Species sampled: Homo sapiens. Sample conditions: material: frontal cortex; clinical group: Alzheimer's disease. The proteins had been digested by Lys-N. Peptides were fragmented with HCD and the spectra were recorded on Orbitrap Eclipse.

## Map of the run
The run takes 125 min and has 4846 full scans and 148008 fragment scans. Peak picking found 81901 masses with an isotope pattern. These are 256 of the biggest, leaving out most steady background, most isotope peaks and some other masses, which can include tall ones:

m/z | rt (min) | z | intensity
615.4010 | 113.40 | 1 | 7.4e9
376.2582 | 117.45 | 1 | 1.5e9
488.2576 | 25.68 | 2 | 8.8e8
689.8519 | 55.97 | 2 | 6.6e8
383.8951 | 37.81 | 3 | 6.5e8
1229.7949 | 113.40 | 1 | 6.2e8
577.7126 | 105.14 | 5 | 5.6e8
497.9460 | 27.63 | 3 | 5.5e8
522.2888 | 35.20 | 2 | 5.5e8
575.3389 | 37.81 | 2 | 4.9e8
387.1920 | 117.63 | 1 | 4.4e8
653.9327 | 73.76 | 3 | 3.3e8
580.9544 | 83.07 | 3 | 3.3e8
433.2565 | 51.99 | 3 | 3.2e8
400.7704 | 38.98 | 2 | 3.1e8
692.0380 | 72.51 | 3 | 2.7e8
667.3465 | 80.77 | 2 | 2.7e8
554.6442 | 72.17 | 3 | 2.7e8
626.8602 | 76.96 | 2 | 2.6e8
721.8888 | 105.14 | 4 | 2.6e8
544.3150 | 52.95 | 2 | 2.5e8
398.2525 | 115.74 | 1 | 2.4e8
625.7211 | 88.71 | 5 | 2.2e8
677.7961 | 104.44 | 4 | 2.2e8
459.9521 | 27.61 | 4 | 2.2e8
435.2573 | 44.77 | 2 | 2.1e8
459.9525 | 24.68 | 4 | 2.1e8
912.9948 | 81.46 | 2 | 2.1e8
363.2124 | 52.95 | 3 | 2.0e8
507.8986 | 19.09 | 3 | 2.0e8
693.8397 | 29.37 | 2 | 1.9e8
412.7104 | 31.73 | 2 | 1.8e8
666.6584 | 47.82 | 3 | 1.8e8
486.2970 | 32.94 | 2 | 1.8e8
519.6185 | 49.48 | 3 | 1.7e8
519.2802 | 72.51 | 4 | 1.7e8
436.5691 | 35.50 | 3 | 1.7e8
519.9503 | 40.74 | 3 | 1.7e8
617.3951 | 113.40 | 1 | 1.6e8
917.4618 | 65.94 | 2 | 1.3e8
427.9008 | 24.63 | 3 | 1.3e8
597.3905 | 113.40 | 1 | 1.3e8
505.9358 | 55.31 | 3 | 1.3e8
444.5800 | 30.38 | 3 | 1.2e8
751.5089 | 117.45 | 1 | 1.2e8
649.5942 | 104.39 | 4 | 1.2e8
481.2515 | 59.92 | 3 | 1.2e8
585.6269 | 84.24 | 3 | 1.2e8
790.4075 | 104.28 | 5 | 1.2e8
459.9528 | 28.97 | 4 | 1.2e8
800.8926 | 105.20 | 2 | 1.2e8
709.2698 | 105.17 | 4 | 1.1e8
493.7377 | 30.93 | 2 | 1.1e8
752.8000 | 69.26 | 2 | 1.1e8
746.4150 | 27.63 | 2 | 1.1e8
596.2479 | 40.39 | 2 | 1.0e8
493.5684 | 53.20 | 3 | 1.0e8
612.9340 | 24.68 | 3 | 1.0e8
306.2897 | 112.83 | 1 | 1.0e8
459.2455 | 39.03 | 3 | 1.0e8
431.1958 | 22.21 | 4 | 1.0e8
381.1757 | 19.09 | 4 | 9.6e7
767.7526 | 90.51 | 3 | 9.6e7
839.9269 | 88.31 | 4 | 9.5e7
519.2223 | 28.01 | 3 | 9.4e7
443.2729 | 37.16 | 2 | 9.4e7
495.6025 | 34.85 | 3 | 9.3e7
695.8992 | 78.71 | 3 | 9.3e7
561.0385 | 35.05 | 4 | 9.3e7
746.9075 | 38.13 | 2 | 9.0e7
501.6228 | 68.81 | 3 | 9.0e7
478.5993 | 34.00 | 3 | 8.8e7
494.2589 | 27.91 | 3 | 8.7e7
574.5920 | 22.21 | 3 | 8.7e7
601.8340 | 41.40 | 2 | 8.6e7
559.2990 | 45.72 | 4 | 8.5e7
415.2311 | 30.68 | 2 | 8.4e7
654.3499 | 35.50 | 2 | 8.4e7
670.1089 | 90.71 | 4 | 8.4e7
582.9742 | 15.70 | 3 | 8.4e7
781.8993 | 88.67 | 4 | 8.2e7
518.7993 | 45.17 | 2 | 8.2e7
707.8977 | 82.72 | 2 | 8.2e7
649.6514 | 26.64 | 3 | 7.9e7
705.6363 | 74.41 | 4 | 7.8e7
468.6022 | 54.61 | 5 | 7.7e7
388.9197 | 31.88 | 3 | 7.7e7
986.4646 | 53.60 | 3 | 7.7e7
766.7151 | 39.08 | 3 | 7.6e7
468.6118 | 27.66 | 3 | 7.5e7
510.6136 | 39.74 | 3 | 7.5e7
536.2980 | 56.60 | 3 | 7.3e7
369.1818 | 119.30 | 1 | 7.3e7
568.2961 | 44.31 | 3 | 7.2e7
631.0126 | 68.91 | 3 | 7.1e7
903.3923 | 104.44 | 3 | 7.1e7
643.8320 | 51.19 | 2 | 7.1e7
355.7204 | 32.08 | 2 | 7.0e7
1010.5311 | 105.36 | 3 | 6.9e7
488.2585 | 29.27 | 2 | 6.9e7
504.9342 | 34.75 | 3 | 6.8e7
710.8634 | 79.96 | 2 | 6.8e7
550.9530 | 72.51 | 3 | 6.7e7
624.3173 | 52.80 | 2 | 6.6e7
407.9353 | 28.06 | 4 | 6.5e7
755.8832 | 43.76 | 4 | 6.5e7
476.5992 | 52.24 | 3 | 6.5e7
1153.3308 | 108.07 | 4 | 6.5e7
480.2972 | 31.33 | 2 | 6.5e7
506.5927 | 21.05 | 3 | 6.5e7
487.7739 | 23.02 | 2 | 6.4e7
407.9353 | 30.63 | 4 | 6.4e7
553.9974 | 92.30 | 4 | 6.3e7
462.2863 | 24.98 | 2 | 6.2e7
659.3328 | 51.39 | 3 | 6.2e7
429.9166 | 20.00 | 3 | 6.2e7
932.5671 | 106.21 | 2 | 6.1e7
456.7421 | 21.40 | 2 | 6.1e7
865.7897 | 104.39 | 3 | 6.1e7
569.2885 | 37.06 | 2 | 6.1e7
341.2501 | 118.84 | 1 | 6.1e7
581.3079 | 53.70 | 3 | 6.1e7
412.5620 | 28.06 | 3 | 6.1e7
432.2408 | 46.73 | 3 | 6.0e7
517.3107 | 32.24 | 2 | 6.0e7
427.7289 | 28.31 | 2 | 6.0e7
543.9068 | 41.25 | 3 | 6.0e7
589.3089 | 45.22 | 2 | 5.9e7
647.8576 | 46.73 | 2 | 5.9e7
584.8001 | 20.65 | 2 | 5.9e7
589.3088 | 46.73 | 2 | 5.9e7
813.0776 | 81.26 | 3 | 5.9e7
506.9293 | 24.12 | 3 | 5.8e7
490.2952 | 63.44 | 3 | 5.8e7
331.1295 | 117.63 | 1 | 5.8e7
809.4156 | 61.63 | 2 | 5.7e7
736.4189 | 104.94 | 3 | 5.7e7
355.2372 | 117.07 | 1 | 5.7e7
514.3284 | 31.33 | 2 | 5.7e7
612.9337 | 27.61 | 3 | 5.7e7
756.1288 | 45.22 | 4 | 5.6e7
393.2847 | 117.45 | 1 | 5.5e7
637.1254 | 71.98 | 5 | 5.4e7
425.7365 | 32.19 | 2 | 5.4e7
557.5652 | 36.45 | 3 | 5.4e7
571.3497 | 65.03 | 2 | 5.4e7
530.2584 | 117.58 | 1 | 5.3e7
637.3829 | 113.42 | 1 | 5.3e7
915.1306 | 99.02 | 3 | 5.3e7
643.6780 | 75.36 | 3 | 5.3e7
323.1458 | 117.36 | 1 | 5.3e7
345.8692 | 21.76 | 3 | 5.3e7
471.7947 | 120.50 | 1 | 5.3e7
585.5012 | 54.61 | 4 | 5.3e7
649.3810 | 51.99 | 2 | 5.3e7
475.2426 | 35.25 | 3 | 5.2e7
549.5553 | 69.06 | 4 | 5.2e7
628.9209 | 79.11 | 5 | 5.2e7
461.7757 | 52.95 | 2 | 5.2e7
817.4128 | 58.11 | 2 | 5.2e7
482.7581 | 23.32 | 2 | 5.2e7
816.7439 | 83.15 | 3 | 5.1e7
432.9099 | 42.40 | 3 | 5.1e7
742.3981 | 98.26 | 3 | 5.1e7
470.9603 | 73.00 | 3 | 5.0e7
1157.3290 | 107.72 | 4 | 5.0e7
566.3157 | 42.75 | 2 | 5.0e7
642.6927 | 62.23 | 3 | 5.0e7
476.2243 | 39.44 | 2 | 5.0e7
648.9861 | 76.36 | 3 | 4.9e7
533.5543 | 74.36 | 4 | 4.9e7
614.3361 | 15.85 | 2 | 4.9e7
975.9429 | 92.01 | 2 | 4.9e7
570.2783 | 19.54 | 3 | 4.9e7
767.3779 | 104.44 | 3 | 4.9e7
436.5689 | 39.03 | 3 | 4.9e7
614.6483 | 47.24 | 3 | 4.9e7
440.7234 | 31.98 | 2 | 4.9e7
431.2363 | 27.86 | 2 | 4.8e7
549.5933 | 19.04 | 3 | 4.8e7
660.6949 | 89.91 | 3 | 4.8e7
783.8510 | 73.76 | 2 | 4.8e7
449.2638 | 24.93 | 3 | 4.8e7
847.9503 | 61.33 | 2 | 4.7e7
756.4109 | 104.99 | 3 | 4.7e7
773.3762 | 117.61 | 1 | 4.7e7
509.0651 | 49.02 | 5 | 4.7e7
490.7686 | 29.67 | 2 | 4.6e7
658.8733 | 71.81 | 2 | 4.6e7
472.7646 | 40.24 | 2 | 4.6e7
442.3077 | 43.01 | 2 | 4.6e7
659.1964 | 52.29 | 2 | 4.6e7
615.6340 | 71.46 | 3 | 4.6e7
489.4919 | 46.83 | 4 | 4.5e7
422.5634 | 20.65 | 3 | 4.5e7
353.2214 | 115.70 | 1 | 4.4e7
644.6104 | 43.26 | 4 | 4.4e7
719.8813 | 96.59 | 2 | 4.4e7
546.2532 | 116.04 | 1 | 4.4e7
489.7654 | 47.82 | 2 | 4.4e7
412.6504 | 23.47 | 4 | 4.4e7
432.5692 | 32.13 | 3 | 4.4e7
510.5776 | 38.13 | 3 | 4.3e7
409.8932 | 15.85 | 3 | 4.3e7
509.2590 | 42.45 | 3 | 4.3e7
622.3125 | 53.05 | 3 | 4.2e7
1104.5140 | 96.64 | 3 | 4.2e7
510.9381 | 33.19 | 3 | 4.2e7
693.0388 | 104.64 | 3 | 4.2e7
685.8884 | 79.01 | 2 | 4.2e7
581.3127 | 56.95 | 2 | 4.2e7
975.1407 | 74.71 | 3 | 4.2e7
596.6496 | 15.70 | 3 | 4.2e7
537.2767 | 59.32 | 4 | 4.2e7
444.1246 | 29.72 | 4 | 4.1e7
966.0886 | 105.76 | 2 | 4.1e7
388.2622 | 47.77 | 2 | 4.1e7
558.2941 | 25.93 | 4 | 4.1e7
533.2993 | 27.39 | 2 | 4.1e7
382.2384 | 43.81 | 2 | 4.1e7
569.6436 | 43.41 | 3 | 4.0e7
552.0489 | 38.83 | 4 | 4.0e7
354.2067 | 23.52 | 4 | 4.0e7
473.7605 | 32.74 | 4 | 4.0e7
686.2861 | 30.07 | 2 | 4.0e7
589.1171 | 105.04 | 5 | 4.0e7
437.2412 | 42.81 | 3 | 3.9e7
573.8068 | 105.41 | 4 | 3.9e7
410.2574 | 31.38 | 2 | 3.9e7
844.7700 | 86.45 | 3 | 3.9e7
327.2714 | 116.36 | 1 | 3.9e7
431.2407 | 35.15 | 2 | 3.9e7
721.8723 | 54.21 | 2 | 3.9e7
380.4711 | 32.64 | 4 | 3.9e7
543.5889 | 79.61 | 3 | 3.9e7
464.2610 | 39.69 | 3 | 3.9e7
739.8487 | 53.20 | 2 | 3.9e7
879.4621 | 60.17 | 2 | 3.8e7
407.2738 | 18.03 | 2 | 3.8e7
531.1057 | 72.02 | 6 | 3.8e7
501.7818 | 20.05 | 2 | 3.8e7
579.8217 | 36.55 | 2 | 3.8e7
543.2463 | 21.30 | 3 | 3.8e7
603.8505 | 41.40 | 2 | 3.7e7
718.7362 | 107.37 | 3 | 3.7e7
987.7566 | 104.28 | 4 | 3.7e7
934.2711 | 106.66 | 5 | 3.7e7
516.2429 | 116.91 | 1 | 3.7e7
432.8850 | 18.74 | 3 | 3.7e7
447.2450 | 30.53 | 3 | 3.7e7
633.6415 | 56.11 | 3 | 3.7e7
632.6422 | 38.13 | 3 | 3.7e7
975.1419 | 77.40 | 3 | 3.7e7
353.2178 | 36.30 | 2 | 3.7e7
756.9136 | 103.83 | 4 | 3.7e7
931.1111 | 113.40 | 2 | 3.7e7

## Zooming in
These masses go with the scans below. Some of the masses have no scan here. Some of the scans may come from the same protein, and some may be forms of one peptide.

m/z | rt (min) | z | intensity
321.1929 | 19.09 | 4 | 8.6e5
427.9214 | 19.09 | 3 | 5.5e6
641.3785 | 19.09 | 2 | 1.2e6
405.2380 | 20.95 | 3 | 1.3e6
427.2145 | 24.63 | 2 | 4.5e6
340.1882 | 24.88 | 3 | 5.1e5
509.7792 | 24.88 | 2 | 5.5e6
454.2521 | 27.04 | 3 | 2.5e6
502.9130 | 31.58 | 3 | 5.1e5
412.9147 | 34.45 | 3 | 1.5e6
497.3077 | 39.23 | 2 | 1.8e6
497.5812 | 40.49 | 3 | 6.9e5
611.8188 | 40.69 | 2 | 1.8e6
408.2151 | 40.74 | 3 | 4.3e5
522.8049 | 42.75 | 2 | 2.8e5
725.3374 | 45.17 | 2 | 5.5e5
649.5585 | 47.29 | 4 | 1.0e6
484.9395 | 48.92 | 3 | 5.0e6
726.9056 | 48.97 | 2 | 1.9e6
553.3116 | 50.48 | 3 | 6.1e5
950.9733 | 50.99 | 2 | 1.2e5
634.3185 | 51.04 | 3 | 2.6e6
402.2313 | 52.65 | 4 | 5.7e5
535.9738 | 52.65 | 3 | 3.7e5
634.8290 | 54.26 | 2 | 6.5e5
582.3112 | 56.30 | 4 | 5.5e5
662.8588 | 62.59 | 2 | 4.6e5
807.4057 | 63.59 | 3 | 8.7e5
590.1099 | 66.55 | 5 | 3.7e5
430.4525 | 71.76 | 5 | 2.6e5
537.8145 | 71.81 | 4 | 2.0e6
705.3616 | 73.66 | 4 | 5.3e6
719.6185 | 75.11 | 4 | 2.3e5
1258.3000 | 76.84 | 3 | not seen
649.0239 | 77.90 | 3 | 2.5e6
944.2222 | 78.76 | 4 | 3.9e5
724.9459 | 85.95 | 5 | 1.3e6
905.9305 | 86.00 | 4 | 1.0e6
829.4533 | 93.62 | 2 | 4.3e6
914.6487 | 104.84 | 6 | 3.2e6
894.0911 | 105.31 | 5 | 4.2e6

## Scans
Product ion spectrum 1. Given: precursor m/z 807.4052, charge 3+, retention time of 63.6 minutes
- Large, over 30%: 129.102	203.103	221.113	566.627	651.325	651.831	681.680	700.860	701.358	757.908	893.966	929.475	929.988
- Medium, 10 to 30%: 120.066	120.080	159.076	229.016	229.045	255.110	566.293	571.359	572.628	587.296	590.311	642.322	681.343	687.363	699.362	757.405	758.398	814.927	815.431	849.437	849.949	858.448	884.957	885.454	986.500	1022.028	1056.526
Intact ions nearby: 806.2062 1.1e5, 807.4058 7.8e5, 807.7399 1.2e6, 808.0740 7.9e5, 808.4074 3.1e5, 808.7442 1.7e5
Matches:
1. KVGGTKPAGGDFGEVLNSAANASATT | 60%
From: Tumor protein D52 (TPD52, P55327), if the peptide is right
Ion assignments:
ion	m/z
b14^2 isotope	651.831
b15^2 isotope	701.358
y2	221.113
b15^2	700.860
b14^2	651.325
y2-H2O	203.103
b19-NH3^2 isotope	885.454
b18-NH3^2	849.437
immonium F	120.080
b14-H2O^2	642.322
b19-NH3^2	884.957
b6	571.359
y1	120.066
b23-NH3^2	1056.526
b16^2	757.405

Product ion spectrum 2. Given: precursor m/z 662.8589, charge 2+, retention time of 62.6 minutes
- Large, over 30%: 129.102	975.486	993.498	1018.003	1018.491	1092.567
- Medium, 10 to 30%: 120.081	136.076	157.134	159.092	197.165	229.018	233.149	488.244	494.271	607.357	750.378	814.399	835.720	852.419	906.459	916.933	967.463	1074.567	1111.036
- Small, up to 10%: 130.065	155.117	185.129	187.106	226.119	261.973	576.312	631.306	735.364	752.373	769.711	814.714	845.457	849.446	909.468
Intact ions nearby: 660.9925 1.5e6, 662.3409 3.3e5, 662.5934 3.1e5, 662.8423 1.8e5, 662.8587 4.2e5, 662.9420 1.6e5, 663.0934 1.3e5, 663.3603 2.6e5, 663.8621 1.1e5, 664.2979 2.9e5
Matches:
1. KASAAFSSVGSVIT | 90%
From: Tumor protein D52 (TPD52, P55327)
Ion assignments:
ion	m/z
b11-H2O	975.486
b11	993.498
b12	1092.567
immonium F	120.081
y2	233.149
b8	750.378
b10	906.459
b11-H2O^2	488.244
b9	849.446
b6	576.312

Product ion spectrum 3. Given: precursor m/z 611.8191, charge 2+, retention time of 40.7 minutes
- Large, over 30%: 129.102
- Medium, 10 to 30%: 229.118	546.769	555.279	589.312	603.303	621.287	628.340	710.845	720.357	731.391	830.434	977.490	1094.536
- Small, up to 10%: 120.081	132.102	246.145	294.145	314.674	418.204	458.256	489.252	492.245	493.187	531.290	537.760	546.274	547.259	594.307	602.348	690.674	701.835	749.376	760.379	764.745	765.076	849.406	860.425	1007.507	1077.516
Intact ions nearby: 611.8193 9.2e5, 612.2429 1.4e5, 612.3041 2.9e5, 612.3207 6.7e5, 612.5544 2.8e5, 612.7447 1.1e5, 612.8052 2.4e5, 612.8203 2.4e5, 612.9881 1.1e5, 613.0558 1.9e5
Matches:
1. KSFEEKVENL | 99%
From: Tumor protein D52 (TPD52, P55327)
Ion assignments:
ion	m/z
b5	621.287
y9	1094.536
precursor-NH3^2	603.303
b8	977.490
b7-H2O	830.434
y2-NH3	229.118
y6	731.391
b8^2	489.252
b6	749.376
y8	1007.507
b9^2	546.274
y2	246.145
y9-NH3	1077.516
y5	602.348
b9-NH3^2	537.760
b4	492.245
y7	860.425
y1	132.102
immonium F	120.081

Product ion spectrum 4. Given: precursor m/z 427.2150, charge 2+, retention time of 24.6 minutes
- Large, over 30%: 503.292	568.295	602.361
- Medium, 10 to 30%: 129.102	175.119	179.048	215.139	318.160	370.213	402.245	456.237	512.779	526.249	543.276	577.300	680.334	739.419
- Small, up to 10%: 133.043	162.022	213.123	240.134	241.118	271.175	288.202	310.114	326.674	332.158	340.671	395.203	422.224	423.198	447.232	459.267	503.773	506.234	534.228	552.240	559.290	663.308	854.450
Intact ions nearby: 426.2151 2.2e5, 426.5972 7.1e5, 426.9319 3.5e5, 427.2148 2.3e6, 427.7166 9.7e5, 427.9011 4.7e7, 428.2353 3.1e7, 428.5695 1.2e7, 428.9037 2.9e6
Matches:
1. KYIQAAC(cam) | 60%
From: Clathrin heavy chain 1 (CLTC, Q00610) (or a close relative), if the peptide is right
Ion assignments:
ion	m/z
y1	179.048
immonium C(cam)	133.043
Further peaks fit a co-eluting peptide: KELGDHVTNLR, charge 3, m/z 427.90; its peaks: y1 175.119, y2 288.202, y3 402.245, y4 503.292, b5 543.276, y5 602.361, b6 680.334, y6 739.419, y7 854.450

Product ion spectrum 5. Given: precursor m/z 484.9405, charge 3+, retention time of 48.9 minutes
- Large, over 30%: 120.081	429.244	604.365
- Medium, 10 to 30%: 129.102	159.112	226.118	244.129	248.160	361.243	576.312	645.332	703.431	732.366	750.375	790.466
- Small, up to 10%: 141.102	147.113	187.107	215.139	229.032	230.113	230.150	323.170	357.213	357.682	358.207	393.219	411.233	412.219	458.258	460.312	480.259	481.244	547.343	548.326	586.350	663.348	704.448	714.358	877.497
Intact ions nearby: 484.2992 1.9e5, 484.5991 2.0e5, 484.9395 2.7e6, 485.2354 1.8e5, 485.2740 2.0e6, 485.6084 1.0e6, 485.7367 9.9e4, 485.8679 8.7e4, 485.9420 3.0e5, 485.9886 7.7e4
Compared with scan 2, this peptide measures about 128.10 Da heavier. Recurring here: that scan's b6 and b8. Moved by the same mass: scan 2's y2 to 361.243 (y3 here).
Matches:
1. KASAAFSSVGSVITK | 99%
From: Tumor protein D52 (TPD52, P55327)
Ion assignments:
ion	m/z
y6	604.365
immonium F	120.081
b5	429.244
b6	576.312
b8-H2O	732.366
y1-H2O	129.102
y2	248.160
y7	703.431
b8	750.375
y3	361.243
y8	790.466
int. SV-CO	159.112
b7-H2O	645.332
int. SVG-H2O	226.118
int. SVG	244.129
y9	877.497
y1	147.113
b7	663.348
b7-H2O^2	323.170
y5	547.343
b5-NH3	412.219
y4	460.312
y6-H2O	586.350
int. GSVI	357.213
b4	358.207
int. IT	215.139
y2-H2O	230.150
b5-H2O	411.233
int. SV	187.107
int. ASA	230.113

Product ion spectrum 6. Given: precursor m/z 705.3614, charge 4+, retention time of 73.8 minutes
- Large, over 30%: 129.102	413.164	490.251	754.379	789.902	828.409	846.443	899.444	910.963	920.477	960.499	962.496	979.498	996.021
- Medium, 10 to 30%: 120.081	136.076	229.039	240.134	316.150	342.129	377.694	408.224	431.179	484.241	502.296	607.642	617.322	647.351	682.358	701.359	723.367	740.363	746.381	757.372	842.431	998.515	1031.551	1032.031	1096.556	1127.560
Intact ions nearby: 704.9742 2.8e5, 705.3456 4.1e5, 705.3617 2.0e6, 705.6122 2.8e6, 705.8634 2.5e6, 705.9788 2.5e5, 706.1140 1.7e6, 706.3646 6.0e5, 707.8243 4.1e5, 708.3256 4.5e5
Matches:
1. KEIEQEAAVELSQLRDPQHDLDRV | 99%
From: Cytochrome b-c1 complex subunit Rieske, mitochondrial (UQCRFS1, P47985)
Ion assignments:
ion	m/z
y15^2	910.963
y13^2	789.902
b16^2	920.477
y14^2	846.443
b8	899.444
y8^2	490.251
y16^2	960.499
y8	979.498
y6	754.379
y17^2	996.021
b7	828.409
b10	1127.560
y4	502.296
y5	617.322
b6	757.372
y12^2	746.381
b9	998.515
y11^2	682.358
y6^2	377.694
y18^2	1031.551
b2-H2O	240.134
y15^3	607.642

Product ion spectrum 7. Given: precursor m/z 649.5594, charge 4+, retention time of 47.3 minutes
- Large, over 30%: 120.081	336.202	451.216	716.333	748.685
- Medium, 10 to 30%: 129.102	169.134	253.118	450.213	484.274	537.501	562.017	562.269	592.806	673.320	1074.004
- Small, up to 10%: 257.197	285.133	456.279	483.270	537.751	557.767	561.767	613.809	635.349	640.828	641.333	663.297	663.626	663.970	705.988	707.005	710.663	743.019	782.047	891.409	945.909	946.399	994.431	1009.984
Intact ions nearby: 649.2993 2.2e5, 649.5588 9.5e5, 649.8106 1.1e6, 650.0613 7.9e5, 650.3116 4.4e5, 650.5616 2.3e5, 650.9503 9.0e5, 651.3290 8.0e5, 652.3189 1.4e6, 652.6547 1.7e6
Matches:
1. KKHEDESEAWLHRQNEEPVFS | 90%
From: A-type potassium channel modulatory protein DPP6 (DPP6, P42658)
Ion assignments:
ion	m/z
immonium F	120.081
b18^3	748.685
b17^3	716.333
y2	253.118
b17^2	1074.004
b2^2	129.102
b16^3	673.320
b2	257.197

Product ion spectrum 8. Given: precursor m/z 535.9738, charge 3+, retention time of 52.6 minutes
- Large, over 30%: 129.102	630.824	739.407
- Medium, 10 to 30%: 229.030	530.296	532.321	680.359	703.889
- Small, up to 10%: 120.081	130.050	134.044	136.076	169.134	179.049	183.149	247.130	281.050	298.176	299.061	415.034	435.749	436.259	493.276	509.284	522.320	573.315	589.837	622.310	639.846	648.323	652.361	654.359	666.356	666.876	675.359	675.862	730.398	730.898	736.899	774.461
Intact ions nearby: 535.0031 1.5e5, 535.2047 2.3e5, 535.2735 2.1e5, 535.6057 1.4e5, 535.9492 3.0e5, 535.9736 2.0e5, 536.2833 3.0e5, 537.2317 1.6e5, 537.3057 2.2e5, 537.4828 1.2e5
Matches:
1. KAVEDFLRSIGRSK | 90%
From: Presequence protease, mitochondrial (PITRM1, Q5JRX3)
Ion assignments:
ion	m/z
y1-H2O	129.102
y13^2	739.407
y12^2	703.889
precursor-NH3^3	530.296
y9^2	532.321
y11^2	654.359
immonium F	120.081
y10^2	589.837
y13^3	493.276
y13-NH3^2	730.898
b13^2	730.398

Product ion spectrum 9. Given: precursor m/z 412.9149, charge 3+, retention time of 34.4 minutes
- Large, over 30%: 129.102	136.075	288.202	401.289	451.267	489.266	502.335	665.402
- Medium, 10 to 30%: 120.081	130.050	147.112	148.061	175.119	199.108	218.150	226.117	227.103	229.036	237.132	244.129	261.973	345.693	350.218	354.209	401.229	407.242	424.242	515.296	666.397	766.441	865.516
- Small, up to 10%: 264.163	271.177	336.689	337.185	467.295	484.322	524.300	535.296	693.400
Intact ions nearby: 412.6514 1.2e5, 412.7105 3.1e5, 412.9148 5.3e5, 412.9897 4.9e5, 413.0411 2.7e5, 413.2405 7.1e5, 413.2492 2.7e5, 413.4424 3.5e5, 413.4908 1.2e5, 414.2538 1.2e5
Matches:
1. KDKVTYTLLR | 99%
From: Electrogenic sodium bicarbonate cotransporter 1 (SLC4A4, Q9Y6R1)
Ion assignments:
ion	m/z
y4	502.335
immonium Y	136.075
y3	401.289
y5	665.402
y2	288.202
y1	175.119
y6	766.441
b3-H2O	354.209
b2	244.129
b2-NH3	227.103
b2-H2O	226.117
precursor-NH3^3	407.242
y7	865.516
y4-H2O	484.322
y2-NH3	271.177

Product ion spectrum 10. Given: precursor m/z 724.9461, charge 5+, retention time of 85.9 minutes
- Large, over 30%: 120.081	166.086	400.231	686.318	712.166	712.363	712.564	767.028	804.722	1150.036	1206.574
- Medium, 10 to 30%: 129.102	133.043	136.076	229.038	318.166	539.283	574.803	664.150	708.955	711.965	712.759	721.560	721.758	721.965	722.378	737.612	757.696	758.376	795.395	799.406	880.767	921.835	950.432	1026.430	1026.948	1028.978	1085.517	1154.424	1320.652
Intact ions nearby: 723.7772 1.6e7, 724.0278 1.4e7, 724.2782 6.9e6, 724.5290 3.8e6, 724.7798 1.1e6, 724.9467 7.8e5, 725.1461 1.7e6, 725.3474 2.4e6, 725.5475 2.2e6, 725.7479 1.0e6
Matches:
1. KRDPHLAC(cam)VAYERGQC(cam)DLELINVC(cam)NENSLF | 90%
From: Clathrin heavy chain 1 (CLTC, Q00610)
Ion assignments:
ion	m/z
immonium F	120.081
b19^3	767.028
b19^2	1150.036
y1	166.086
b17^3	686.318
b3	400.231
b20^3	804.722
b20^2	1206.574
b17^2	1028.978
b9^2	539.283
immonium Y	136.076
b18^2	1085.517
b10^2	574.803
immonium C(cam)	133.043

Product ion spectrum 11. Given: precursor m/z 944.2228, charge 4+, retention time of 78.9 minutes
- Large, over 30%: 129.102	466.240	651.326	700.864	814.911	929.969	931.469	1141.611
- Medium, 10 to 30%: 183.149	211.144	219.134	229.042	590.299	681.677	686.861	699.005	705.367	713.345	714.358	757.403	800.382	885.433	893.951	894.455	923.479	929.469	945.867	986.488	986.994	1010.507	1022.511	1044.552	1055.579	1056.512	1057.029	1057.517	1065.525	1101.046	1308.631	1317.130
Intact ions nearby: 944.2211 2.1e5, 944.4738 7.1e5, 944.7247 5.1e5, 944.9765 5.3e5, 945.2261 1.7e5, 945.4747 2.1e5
Matches:
1. KVGGTKPAGGDFGEVLN(deam)SAANASATTTEPLPEKTQESL | 90%
From: Tumor protein D52 (TPD52, P55327)
Ion assignments:
ion	m/z
y8	931.469
y10	1141.611
b15^2	700.864
b14^2	651.326
b17^2	814.911
y8^2	466.240
b20^2 isotope	929.969
b19^2 isotope	894.455
b22^3	681.677
b21^2 isotope	986.994
b20^2	929.469
y6	705.367
b16^2	757.403
int. PEKTQE	713.345
b19^2	893.951
b28-NH3^2	1308.631
b19-NH3^2	885.433
y2	219.134
b24^2	1101.046
b21^2	986.488
b2-NH3	211.144
b23^2	1065.525
b28^2	1317.130
b23-H2O^2	1056.512
y9	1044.552

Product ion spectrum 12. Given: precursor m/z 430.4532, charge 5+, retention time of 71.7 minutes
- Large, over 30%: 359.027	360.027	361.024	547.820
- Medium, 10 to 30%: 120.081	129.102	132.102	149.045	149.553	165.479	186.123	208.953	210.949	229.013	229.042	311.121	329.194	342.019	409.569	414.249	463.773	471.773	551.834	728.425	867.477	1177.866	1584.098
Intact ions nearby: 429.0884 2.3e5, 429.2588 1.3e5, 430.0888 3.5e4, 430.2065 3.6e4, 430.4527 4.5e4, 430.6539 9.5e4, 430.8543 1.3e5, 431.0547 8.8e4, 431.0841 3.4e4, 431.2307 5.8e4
Matches:
1. KVLDAVRGSPAINVAVHVFR | 90%
From: Transthyretin (TTR, P02766)
Ion assignments:
ion	m/z
b11^2	547.820
y6	728.425
b9^2	463.773
y5^2	329.194
immonium F	120.081
y7^2	414.249

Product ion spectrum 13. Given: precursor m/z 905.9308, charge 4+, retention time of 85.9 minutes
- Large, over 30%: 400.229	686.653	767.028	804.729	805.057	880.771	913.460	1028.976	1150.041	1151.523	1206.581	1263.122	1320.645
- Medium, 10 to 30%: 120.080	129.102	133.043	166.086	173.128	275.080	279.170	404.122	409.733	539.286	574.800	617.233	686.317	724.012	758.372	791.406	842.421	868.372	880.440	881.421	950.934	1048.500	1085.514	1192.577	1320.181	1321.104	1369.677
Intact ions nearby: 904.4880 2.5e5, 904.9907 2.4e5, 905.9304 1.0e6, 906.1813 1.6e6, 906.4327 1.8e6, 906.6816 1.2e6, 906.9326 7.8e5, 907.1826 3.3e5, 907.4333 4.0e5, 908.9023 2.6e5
Same neutral mass as scan 10, at another charge and at about the same time. Recurring here: scan 10's b17^2, b17^3, b18^2, b19^2, b19^3, b20^2, b20^3 and y1.
Matches:
1. KRDPHLAC(cam)VAYERGQC(cam)DLELINVC(cam)NENSLF | 90%
From: Clathrin heavy chain 1 (CLTC, Q00610)
Ion assignments:
ion	m/z
b19^2	1150.041
b19^3	767.028
b20^2	1206.581
b20^3 isotope	805.057
b3	400.229
b17^3 isotope	686.653
b20^3	804.729
b22^3 isotope	880.771
b17^2	1028.976
b23^3	913.460
b21^2	1263.122
b18^3	724.012
b17^3	686.317
b22^3	880.440
immonium F	120.080
b21^3	842.421
b9^2	539.286
y1	166.086
int. QC(cam)D	404.122
b18^2	1085.514
immonium C(cam)	133.043
b10^2	574.800
b23^2	1369.677
b7^2	409.733
int. C(cam)N	275.080
y2	279.170

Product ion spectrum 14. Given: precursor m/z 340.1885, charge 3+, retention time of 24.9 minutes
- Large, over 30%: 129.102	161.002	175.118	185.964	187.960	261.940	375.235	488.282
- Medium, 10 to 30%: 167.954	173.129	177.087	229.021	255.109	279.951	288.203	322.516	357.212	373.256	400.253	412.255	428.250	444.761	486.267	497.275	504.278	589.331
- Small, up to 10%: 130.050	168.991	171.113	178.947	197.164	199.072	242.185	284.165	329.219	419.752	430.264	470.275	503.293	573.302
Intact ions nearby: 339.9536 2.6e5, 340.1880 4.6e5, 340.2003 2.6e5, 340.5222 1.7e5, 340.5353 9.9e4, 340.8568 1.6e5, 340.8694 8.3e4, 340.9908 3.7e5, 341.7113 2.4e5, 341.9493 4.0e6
Matches:
1. KLDASESLR | 99%
From: Clathrin heavy chain 1 (CLTC, Q00610)
Ion assignments:
ion	m/z
y3	375.235
y1	175.118
y4-H2O	486.267
y4	504.278
y2	288.203
b4	428.250
b3	357.212
b5-H2O	497.275
a4	400.253
b2	242.185
y5-H2O	573.302
a3	329.219

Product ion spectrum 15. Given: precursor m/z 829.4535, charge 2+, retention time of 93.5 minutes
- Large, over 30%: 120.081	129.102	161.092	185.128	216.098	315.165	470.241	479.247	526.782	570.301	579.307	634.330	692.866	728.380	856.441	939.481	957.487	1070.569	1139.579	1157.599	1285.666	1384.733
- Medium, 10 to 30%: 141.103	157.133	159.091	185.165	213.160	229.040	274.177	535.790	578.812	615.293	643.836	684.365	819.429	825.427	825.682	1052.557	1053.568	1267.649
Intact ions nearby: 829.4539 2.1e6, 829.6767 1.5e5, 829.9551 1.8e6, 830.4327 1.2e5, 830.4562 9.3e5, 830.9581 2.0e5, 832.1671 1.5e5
Matches:
1. KVEEEIQTLSQVLAA | 99%
From: Tumor protein D52 (TPD52, P55327)
Ion assignments:
ion	m/z
b8	957.487
b11	1285.666
b9	1070.569
b7	856.441
b9-H2O^2	526.782
b12^2	692.866
b8-H2O	939.481
b12	1384.733
int. LA	185.128
b6	728.380
int. SQ	216.098
b8-H2O^2	470.241
b8^2	479.247
b10	1157.599
y2	161.092
b10-H2O	1139.579
b11-H2O^2	634.330
b10^2	579.307
int. SQV	315.165
b10-H2O^2	570.301
b11-H2O	1267.649
b5	615.293
int. LA-CO	157.133
int. VL	213.160
b9-H2O isotope	1053.568
b9-H2O	1052.557
b9^2	535.790
int. VL-CO	185.165
y3	274.177

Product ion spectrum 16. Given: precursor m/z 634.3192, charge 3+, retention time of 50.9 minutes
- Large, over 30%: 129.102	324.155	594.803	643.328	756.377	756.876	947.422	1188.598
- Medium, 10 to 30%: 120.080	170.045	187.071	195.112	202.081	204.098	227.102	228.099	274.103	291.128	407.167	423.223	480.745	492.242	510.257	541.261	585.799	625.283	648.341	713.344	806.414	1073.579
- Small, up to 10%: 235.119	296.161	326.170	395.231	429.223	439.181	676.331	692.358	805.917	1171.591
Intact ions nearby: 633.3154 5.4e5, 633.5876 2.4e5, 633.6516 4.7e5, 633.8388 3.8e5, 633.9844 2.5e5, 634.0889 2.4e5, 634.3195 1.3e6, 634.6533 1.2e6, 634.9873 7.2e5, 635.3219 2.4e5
Matches:
1. KIPHGDPQSLDPPEVSNA | 90%
From: A-type potassium channel modulatory protein DPP6 (DPP6, P42658)
Ion assignments:
ion	m/z
b11	1188.598
int. PPE	324.155
b11^2	594.803
b12^2	643.328
b14^2 isotope	756.876
b14^2	756.377
b6	648.341
y2	204.098
int. LDPP	423.223
y3-NH3	274.103
int. PHGD	407.167
int. SN	202.081
y2-NH3	187.071
int. PP	195.112
int. PQSLD	541.261
y7	713.344
int. PE	227.102
y3	291.128
int. PPEVS	510.257
b9^2	480.745
b10	1073.579
b15^2 isotope	806.414
b11-H2O^2	585.799
int. PH	235.119
int. LDP	326.170
int. DPPE	439.181
b15^2	805.917

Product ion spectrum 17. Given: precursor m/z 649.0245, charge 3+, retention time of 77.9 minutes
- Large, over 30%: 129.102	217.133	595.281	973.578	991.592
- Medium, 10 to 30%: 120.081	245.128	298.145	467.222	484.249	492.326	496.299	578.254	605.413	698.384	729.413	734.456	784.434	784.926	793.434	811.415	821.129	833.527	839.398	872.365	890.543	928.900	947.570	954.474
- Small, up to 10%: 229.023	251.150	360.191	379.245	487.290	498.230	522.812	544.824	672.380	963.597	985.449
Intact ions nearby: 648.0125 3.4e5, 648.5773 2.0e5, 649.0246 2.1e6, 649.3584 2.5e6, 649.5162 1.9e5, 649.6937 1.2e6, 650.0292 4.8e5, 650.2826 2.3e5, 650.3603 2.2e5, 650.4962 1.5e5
Matches:
1. KLHIIEVGTPPTGNQPFP | 99%
From: Clathrin heavy chain 1 (CLTC, Q00610)
Ion assignments:
ion	m/z
int. PPTGNQ	595.281
b9	991.592
b9-H2O	973.578
b7	833.527
y8-H2O	839.398
immonium F	120.081
y2-H2O	245.128
y9	954.474
b8	890.543
b6	734.456
b15^2	793.434
b9^2	496.299
int. PPTGN	467.222
b4	492.326
b5	605.413
b15-H2O^2	784.434
b15-NH3^2	784.926
b14^2	729.413
b9-H2O^2	487.290
int. PTGNQ	498.230
int. LH	251.150
y3	360.191
a9	963.597
b10^2	544.824
b3	379.245
b13^2	672.380

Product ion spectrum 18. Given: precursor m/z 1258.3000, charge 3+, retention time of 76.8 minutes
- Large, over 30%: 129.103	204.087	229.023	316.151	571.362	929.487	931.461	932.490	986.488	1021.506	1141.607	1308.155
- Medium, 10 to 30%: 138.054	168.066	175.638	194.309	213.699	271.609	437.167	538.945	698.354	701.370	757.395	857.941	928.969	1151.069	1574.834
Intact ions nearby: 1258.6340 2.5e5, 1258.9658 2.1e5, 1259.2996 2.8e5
Against scan 11, this peptide measures about 0.98 Da lighter. Recurring here: scan 11's b16^2, y8 and y10. Shifted by that mass, divided by the ion's charge: that scan's b20^2 to 928.969.
Matches:
1. KVGGTKPAGGDFGEVLNSAANASATTTEPLPEKTQESL | 60%
From: Tumor protein D52 (TPD52, P55327), if the peptide is right
Ion assignments:
ion	m/z
y10	1141.607
y8	931.461
b22^2	1021.506
b6	571.362
b16^2	757.395
b25^2	1151.069
b20^2	928.969
b18^2	857.941

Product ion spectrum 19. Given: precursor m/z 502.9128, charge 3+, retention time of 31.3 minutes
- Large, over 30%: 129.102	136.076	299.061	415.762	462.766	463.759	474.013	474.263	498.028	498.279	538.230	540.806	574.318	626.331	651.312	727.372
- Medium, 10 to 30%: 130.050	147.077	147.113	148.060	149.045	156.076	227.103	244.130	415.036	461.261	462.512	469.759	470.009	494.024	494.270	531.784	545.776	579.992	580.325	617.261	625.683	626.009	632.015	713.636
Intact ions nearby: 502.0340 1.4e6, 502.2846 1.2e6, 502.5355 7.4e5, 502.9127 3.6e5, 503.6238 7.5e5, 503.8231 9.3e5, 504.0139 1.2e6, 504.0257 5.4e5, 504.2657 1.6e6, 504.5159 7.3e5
Matches:
1. KM(ox)FDLETNEHVK | 90%
From: A-type potassium channel modulatory protein DPP6 (DPP6, P42658)
Ion assignments:
ion	m/z
y1-H2O	129.102
y6	727.372
y5	626.331
b4	538.230
b5	651.312
y4-H2O	494.270
y1	147.113

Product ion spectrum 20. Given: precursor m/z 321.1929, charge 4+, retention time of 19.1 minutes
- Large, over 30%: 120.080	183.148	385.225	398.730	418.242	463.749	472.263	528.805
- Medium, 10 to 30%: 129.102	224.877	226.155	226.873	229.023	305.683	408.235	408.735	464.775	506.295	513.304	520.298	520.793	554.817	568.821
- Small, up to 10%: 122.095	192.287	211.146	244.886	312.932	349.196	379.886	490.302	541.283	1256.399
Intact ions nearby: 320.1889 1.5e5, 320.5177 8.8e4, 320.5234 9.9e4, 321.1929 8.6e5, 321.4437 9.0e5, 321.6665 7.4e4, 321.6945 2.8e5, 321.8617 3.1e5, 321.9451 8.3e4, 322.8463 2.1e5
Matches:
1. KPLFVRHRTQ | 99%
From: Cytochrome b-c1 complex subunit Rieske, mitochondrial (UQCRFS1, P47985) (or a close relative)
Ion assignments:
ion	m/z
y7^2	472.263
y8^2	528.805
immonium F	120.080
y6^2	398.730
y9^3	385.225
int. PL-CO	183.148
y7-NH3^2	463.749
b2	226.155
y9-NH3^2	568.821
int. PL	211.146
y5^2	349.196
y4	541.283

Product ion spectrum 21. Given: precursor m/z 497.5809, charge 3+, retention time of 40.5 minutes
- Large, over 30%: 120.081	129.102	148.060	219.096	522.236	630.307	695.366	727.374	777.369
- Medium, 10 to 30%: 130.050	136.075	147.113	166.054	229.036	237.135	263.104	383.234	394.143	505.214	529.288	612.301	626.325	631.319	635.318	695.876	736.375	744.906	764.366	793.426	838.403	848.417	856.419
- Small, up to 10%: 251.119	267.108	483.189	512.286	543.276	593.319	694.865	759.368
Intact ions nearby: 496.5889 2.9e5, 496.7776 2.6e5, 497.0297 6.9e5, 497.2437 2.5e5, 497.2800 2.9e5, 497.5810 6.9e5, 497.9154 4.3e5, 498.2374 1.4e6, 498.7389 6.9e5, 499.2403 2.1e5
Against scan 19, the neutral mass is about 16.00 Da lighter. Recurring here: scan 19's y1, y5 and y6. Moved by the same mass: scan 19's b4 to 522.236, b5 to 635.318.
Matches:
1. KMFDLETNEHVK | 99%
From: A-type potassium channel modulatory protein DPP6 (DPP6, P42658)
Ion assignments:
ion	m/z
y1-H2O	129.102
immonium F	120.081
y6	727.374
b4	522.236
b5	635.318
y5	626.325
y1	147.113
y3	383.234
a6	736.375
y7	856.419
b6	764.366
y7-H2O	838.403
b4-NH3	505.214
int. MFD	394.143
y4	512.286

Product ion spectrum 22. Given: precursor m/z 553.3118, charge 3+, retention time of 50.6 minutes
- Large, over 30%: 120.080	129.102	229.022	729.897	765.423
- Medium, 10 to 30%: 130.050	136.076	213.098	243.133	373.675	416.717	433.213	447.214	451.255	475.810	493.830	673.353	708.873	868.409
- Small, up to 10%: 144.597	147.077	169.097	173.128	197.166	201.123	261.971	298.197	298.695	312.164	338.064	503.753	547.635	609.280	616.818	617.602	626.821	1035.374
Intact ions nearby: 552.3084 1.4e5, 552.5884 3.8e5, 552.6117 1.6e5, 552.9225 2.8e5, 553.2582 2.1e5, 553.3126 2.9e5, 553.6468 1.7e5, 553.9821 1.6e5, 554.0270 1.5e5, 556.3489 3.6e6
Matches:
1. KALLTLADGRRDESL | 90%
From: Annexin A3 (ANXA3, P12429)
Ion assignments:
ion	m/z
y14^2	765.423
y13^2	729.897
y12^2	673.353
y7^2	416.717
precursor-NH3^3	547.635
y2-H2O	201.123
y11^2	616.818

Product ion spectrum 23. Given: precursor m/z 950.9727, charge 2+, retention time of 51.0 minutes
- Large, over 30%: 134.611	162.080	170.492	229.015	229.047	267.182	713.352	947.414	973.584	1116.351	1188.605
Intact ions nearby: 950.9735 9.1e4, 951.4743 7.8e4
Matches:
1. KIPHGDPQSLDPPEVSNA | 60%
From: A-type potassium channel modulatory protein DPP6 (DPP6, P42658), if the peptide is right
Ion assignments:
ion	m/z
y7	713.352
b11	1188.605

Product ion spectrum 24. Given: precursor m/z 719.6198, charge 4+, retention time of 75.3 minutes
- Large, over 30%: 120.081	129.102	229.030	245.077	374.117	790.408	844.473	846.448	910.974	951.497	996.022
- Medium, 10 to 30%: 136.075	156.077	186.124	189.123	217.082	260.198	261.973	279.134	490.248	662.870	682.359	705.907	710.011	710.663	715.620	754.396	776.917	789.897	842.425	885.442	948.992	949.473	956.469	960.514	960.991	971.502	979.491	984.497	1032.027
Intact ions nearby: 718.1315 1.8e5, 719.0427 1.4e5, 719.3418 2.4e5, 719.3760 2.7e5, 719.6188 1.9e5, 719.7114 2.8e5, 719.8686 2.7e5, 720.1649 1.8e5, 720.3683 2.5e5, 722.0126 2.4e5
Matches:
1. KE(cam)IEQEAAVELSQLRDPQHDLDRV | 10%
2. KEIE(cam)QEAAVELSQLRDPQHDLDRV | 10%
3. KEIEQE(cam)AAVELSQLRDPQHDLDRV | 10%
4. K(cam)EIEQEAAVELSQLRDPQHDLDRV | 5%
From: Cytochrome b-c1 complex subunit Rieske, mitochondrial (UQCRFS1, P47985), if the peptide is right
Ion assignments for the leading candidate:
ion	m/z
y15^2	910.974
y14^2	846.448
y16-H2O^2	951.497
y17^2	996.022
b8	956.469
y8^2	490.248
y13^2	789.897
y16^2	960.514
y8	979.491
b7	885.442
b16^2	948.992
y11^2	682.359
y6	754.396

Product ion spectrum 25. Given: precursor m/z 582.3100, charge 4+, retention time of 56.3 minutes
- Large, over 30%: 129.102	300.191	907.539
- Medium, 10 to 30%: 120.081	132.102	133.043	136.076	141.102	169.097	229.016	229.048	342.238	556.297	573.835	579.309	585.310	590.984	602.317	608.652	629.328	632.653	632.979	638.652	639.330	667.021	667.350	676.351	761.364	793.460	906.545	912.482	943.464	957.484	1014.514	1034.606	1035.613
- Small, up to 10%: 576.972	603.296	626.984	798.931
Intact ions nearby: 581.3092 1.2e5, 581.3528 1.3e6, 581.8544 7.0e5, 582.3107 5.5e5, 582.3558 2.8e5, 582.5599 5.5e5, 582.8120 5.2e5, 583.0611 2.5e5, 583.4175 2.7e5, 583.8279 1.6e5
Matches:
1. KGLELRSQQSKPQDASC(cam)LPAL | 90%
From: Presequence protease, mitochondrial (PITRM1, Q5JRX3)
Ion assignments:
ion	m/z
y3	300.191
b17^3	638.652
b2-NH3	169.097
b16^3	585.310
b3-H2O^2	141.102
y1	132.102
b17^2	957.484
b18^3	676.351
immonium C(cam)	133.043
y18^2	1014.514
b15^3	556.297

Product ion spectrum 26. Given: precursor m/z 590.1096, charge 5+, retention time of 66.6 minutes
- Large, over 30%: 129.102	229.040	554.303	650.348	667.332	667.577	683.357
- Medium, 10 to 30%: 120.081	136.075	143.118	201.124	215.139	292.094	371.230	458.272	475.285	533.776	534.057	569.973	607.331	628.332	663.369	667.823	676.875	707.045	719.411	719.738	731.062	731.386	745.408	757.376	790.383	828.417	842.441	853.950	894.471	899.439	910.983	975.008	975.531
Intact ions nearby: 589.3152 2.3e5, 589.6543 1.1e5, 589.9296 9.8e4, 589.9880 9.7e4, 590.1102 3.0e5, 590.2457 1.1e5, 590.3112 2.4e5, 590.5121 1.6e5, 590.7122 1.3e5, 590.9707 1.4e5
Compared with scan 6, this peptide measures about 128.10 Da heavier. The peaks in common include that scan's b6, b7 and b8. Moved by the same mass, divided by the ion's charge: scan 6's y5 to 745.408 (y6 here), y8^2 to 554.303 (y9^2 here), y13^2 to 853.950 (y14^2 here), y15^2 to 975.008 (y16^2 here), y15^3 to 650.348 (y16^3 here).
Matches:
1. KEIEQEAAVELSQLRDPQHDLDRVK | 90%
From: Cytochrome b-c1 complex subunit Rieske, mitochondrial (UQCRFS1, P47985)
Ion assignments:
ion	m/z
y1-H2O	129.102
y16^3	650.348
y17^3	683.357
y9^2	554.303
y18^3	707.045
b6	757.376
y14^2	853.950
y15^3	607.331
y16^2	975.008
b5	628.332
b8	899.439
y6	745.408
b7	828.417
b3	371.230

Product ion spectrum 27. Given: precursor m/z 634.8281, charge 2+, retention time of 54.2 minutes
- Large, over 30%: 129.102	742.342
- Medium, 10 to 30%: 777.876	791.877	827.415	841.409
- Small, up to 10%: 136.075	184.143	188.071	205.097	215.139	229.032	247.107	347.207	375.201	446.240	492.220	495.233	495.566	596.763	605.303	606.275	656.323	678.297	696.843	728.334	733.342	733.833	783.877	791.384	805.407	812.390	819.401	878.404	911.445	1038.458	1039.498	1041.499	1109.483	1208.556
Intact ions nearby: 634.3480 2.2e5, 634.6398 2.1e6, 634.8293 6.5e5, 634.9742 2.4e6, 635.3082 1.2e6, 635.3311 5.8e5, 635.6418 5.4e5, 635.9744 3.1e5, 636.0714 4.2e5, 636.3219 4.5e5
Matches:
1. KVEIDTKSYW | 55%
From: Transthyretin (TTR, P02766), if the peptide is right
Ion assignments:
ion	m/z
immonium Y	136.075
y8	1041.499
y1	205.097

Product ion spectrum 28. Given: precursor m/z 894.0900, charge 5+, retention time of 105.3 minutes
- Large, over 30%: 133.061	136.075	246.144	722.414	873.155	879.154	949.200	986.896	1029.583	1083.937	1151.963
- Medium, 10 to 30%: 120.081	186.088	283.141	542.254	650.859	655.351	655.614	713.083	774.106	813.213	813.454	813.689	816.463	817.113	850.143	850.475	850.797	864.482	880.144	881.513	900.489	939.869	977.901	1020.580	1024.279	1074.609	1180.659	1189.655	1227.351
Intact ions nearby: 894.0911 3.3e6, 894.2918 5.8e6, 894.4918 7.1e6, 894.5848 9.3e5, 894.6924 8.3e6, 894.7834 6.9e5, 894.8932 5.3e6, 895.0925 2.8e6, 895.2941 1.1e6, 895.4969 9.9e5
Matches:
1. KGILRTPDTIRRFQSVPAQPGQTSPLLQYFGILLDQGQLN | 90%
From: Clathrin heavy chain 1 (CLTC, Q00610)
Ion assignments:
ion	m/z
b19^3	722.414
b28^3	1029.583
b26^3	949.200
b24^3	879.154
b27^3	986.896
y1	133.061
b31^3	1151.963
immonium Y	136.075
y2	246.144
b29^3	1083.937
b23^3 isotope	850.475
immonium F	120.081
b22^3	816.463
b32^3	1189.655
y5-NH3	542.254
b8	881.513
b33^3	1227.351
b23^3	850.143
b8-NH3	864.482
b19-NH3^2	1074.609
y8	900.489
int. QPG	283.141
int. GQ	186.088

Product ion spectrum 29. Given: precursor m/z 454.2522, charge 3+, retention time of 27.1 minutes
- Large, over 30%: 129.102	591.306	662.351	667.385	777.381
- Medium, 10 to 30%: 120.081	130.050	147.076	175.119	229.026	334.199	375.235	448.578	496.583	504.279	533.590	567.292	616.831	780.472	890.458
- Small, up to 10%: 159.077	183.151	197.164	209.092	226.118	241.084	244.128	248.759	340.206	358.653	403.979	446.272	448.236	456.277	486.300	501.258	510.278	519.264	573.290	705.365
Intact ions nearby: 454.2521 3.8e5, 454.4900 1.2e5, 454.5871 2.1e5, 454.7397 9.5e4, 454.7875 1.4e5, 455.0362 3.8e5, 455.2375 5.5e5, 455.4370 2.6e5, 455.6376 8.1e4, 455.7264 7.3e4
Relative to scan 14, the neutral mass is about 342.19 Da heavier. Shared peaks include that scan's y1, y3 and y4.
Matches:
1. KVDKLDASESLR | 99%
From: Clathrin heavy chain 1 (CLTC, Q00610)
Ion assignments:
ion	m/z
y7	777.381
y5	591.306
y6	662.351
y4	504.279
y8	890.458
y10^2	567.292
y3	375.235
y1	175.119
y11^2	616.831
precursor-NH3^3	448.578
int. AS	159.077
y4-NH3^2	244.128
y5-H2O	573.290
y9-NH3^2	501.258

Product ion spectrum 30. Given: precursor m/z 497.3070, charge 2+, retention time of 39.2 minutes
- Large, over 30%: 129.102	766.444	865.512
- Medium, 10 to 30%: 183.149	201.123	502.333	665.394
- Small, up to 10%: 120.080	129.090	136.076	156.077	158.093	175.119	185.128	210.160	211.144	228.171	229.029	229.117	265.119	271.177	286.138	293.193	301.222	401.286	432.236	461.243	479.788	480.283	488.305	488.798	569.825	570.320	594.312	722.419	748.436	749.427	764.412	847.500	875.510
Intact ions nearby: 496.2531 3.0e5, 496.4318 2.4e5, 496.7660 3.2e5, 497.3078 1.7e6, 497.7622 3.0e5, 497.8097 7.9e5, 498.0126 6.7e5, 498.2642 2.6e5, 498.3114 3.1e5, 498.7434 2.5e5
Against scan 9, this peptide measures about 243.12 Da lighter. Shared peaks include that scan's y1, y3, y4, y5, y6 and y7.
Matches:
1. KVTYTLLR | 99%
From: Electrogenic sodium bicarbonate cotransporter 1 (SLC4A4, Q9Y6R1)
Ion assignments:
ion	m/z
y6	766.444
y7	865.512
y5	665.394
int. VT	201.123
y4	502.333
y1	175.119
precursor-NH3^2	488.798
y6-H2O	748.436
b2	228.171
y7-H2O	847.500
b2-NH3	211.144
immonium Y	136.076
b2-H2O	210.160
precursor-H2O^2	488.305
y1-NH3	158.093
y2-NH3	271.177
int. TY	265.119
y3	401.286
a3	301.222

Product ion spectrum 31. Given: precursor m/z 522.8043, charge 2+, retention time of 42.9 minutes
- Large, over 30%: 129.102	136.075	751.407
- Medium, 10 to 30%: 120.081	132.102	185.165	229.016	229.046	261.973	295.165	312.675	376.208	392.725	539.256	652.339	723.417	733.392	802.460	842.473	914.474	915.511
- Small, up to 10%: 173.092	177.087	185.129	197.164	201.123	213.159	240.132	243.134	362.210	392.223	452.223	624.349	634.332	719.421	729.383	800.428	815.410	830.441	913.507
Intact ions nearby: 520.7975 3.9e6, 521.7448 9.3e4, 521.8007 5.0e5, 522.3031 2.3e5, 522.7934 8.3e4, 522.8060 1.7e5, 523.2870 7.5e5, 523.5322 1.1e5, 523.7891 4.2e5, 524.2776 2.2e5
Matches: unknown

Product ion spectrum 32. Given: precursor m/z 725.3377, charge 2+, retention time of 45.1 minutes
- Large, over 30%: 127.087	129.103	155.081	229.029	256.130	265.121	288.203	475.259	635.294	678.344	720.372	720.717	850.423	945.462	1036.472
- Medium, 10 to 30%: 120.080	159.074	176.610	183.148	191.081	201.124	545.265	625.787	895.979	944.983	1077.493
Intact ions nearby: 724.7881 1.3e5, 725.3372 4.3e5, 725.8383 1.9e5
Matches:
1. GPTGTGESKC(cam)PLM(ox)V | 99%
From: Transthyretin (TTR, P02766)
Ion assignments:
ion	m/z
a2	127.087
y2	265.121
b2	155.081
b3	256.130
y5	635.294
y9	1036.472
y4	475.259
y7	850.423
y2-CH4SO	201.124

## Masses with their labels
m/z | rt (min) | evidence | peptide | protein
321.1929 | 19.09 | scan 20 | KPLFVRHRTQ | UQCRFS1 (or a close relative)
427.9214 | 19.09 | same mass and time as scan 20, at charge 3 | KPLFVRHRTQ | UQCRFS1 (or a close relative)
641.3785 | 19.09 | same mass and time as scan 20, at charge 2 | KPLFVRHRTQ | UQCRFS1 (or a close relative)
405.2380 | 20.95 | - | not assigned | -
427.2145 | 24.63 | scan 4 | KYIQAAC(cam) (uncertain) | CLTC (or a close relative), if the peptide is right
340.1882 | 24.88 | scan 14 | KLDASESLR | CLTC
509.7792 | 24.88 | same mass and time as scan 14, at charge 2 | KLDASESLR | CLTC
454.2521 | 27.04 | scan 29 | KVDKLDASESLR | CLTC
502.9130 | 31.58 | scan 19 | KM(ox)FDLETNEHVK | DPP6
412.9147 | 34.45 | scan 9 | KDKVTYTLLR | SLC4A4
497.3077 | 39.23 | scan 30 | KVTYTLLR | SLC4A4
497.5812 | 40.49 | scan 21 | KMFDLETNEHVK | DPP6
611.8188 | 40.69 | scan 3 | KSFEEKVENL | TPD52
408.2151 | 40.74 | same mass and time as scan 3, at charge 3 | KSFEEKVENL | TPD52
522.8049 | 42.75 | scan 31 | not assigned | -
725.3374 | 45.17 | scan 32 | GPTGTGESKC(cam)PLM(ox)V | TTR
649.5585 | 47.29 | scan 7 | KKHEDESEAWLHRQNEEPVFS | DPP6
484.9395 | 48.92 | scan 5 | KASAAFSSVGSVITK | TPD52
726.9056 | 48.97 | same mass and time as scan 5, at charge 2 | KASAAFSSVGSVITK | TPD52
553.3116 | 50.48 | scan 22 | KALLTLADGRRDESL | ANXA3
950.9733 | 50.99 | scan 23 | KIPHGDPQSLDPPEVSNA (uncertain) | DPP6, if the peptide is right
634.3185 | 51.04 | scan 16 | KIPHGDPQSLDPPEVSNA | DPP6
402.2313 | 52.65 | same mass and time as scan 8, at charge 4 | KAVEDFLRSIGRSK | PITRM1
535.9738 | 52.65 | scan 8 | KAVEDFLRSIGRSK | PITRM1
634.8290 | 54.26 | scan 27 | KVEIDTKSYW (uncertain) | TTR, if the peptide is right
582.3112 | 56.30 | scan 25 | KGLELRSQQSKPQDASC(cam)LPAL | PITRM1
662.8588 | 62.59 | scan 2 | KASAAFSSVGSVIT | TPD52
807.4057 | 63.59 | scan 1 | KVGGTKPAGGDFGEVLNSAANASATT (uncertain) | TPD52, if the peptide is right
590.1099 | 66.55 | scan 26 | KEIEQEAAVELSQLRDPQHDLDRVK | UQCRFS1
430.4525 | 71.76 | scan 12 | KVLDAVRGSPAINVAVHVFR | TTR
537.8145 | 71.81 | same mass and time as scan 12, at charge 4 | KVLDAVRGSPAINVAVHVFR | TTR
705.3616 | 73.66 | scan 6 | KEIEQEAAVELSQLRDPQHDLDRV | UQCRFS1
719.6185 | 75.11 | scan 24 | KE(cam)IEQEAAVELSQLRDPQHDLDRV (only a guess) | UQCRFS1, if the peptide is right
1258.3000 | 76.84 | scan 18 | KVGGTKPAGGDFGEVLNSAANASATTTEPLPEKTQESL (uncertain) | TPD52, if the peptide is right
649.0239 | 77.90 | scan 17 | KLHIIEVGTPPTGNQPFP | CLTC
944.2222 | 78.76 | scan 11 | KVGGTKPAGGDFGEVLN(deam)SAANASATTTEPLPEKTQESL | TPD52
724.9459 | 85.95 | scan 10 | KRDPHLAC(cam)VAYERGQC(cam)DLELINVC(cam)NENSLF | CLTC
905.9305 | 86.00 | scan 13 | KRDPHLAC(cam)VAYERGQC(cam)DLELINVC(cam)NENSLF | CLTC
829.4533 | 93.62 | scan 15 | KVEEEIQTLSQVLAA | TPD52
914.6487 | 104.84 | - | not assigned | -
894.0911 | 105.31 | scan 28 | KGILRTPDTIRRFQSVPAQPGQTSPLLQYFGILLDQGQLN | CLTC

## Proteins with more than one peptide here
- Scans 2, 3, 5, 11 and 15: 5 peptides of Tumor protein D52 (TPD52, P55327). These scans cover residues 85-99, 149-163, 175-184 and 187-224 of its 224 residues. Scans 1 and 18 may belong here too.
- Scans 6, 20 and 26: 3 peptides of Cytochrome b-c1 complex subunit Rieske, mitochondrial (UQCRFS1, P47985). These scans cover residues 172-206 of its 274 residues. 1 of the peptides could also come from a close relative. Scan 24 may belong here too.
- Scans 7, 16, 19 and 21: 3 peptides of A-type potassium channel modulatory protein DPP6 (DPP6, P42658). These scans cover residues 223-240, 420-440 and 572-583 of its 865 residues. Scan 23 may belong here too.
- Scans 8 and 25: 2 peptides of Presequence protease, mitochondrial (PITRM1, Q5JRX3). These scans cover residues 540-560 and 794-807 of its 1037 residues.
- Scans 9 and 30: 2 peptides of Electrogenic sodium bicarbonate cotransporter 1 (SLC4A4, Q9Y6R1). These scans cover residues 201-210 of its 1079 residues.
- Scans 10, 13, 14, 17, 28 and 29: 5 peptides of Clathrin heavy chain 1 (CLTC, Q00610). These scans cover residues 227-244, 389-428, 911-940 and 1609-1620 of its 1675 residues. Scan 4 may belong here too.
- Scans 12 and 32: 2 peptides of Transthyretin (TTR, P02766). These scans cover residues 21-54 of its 147 residues. Scan 27 may belong here too.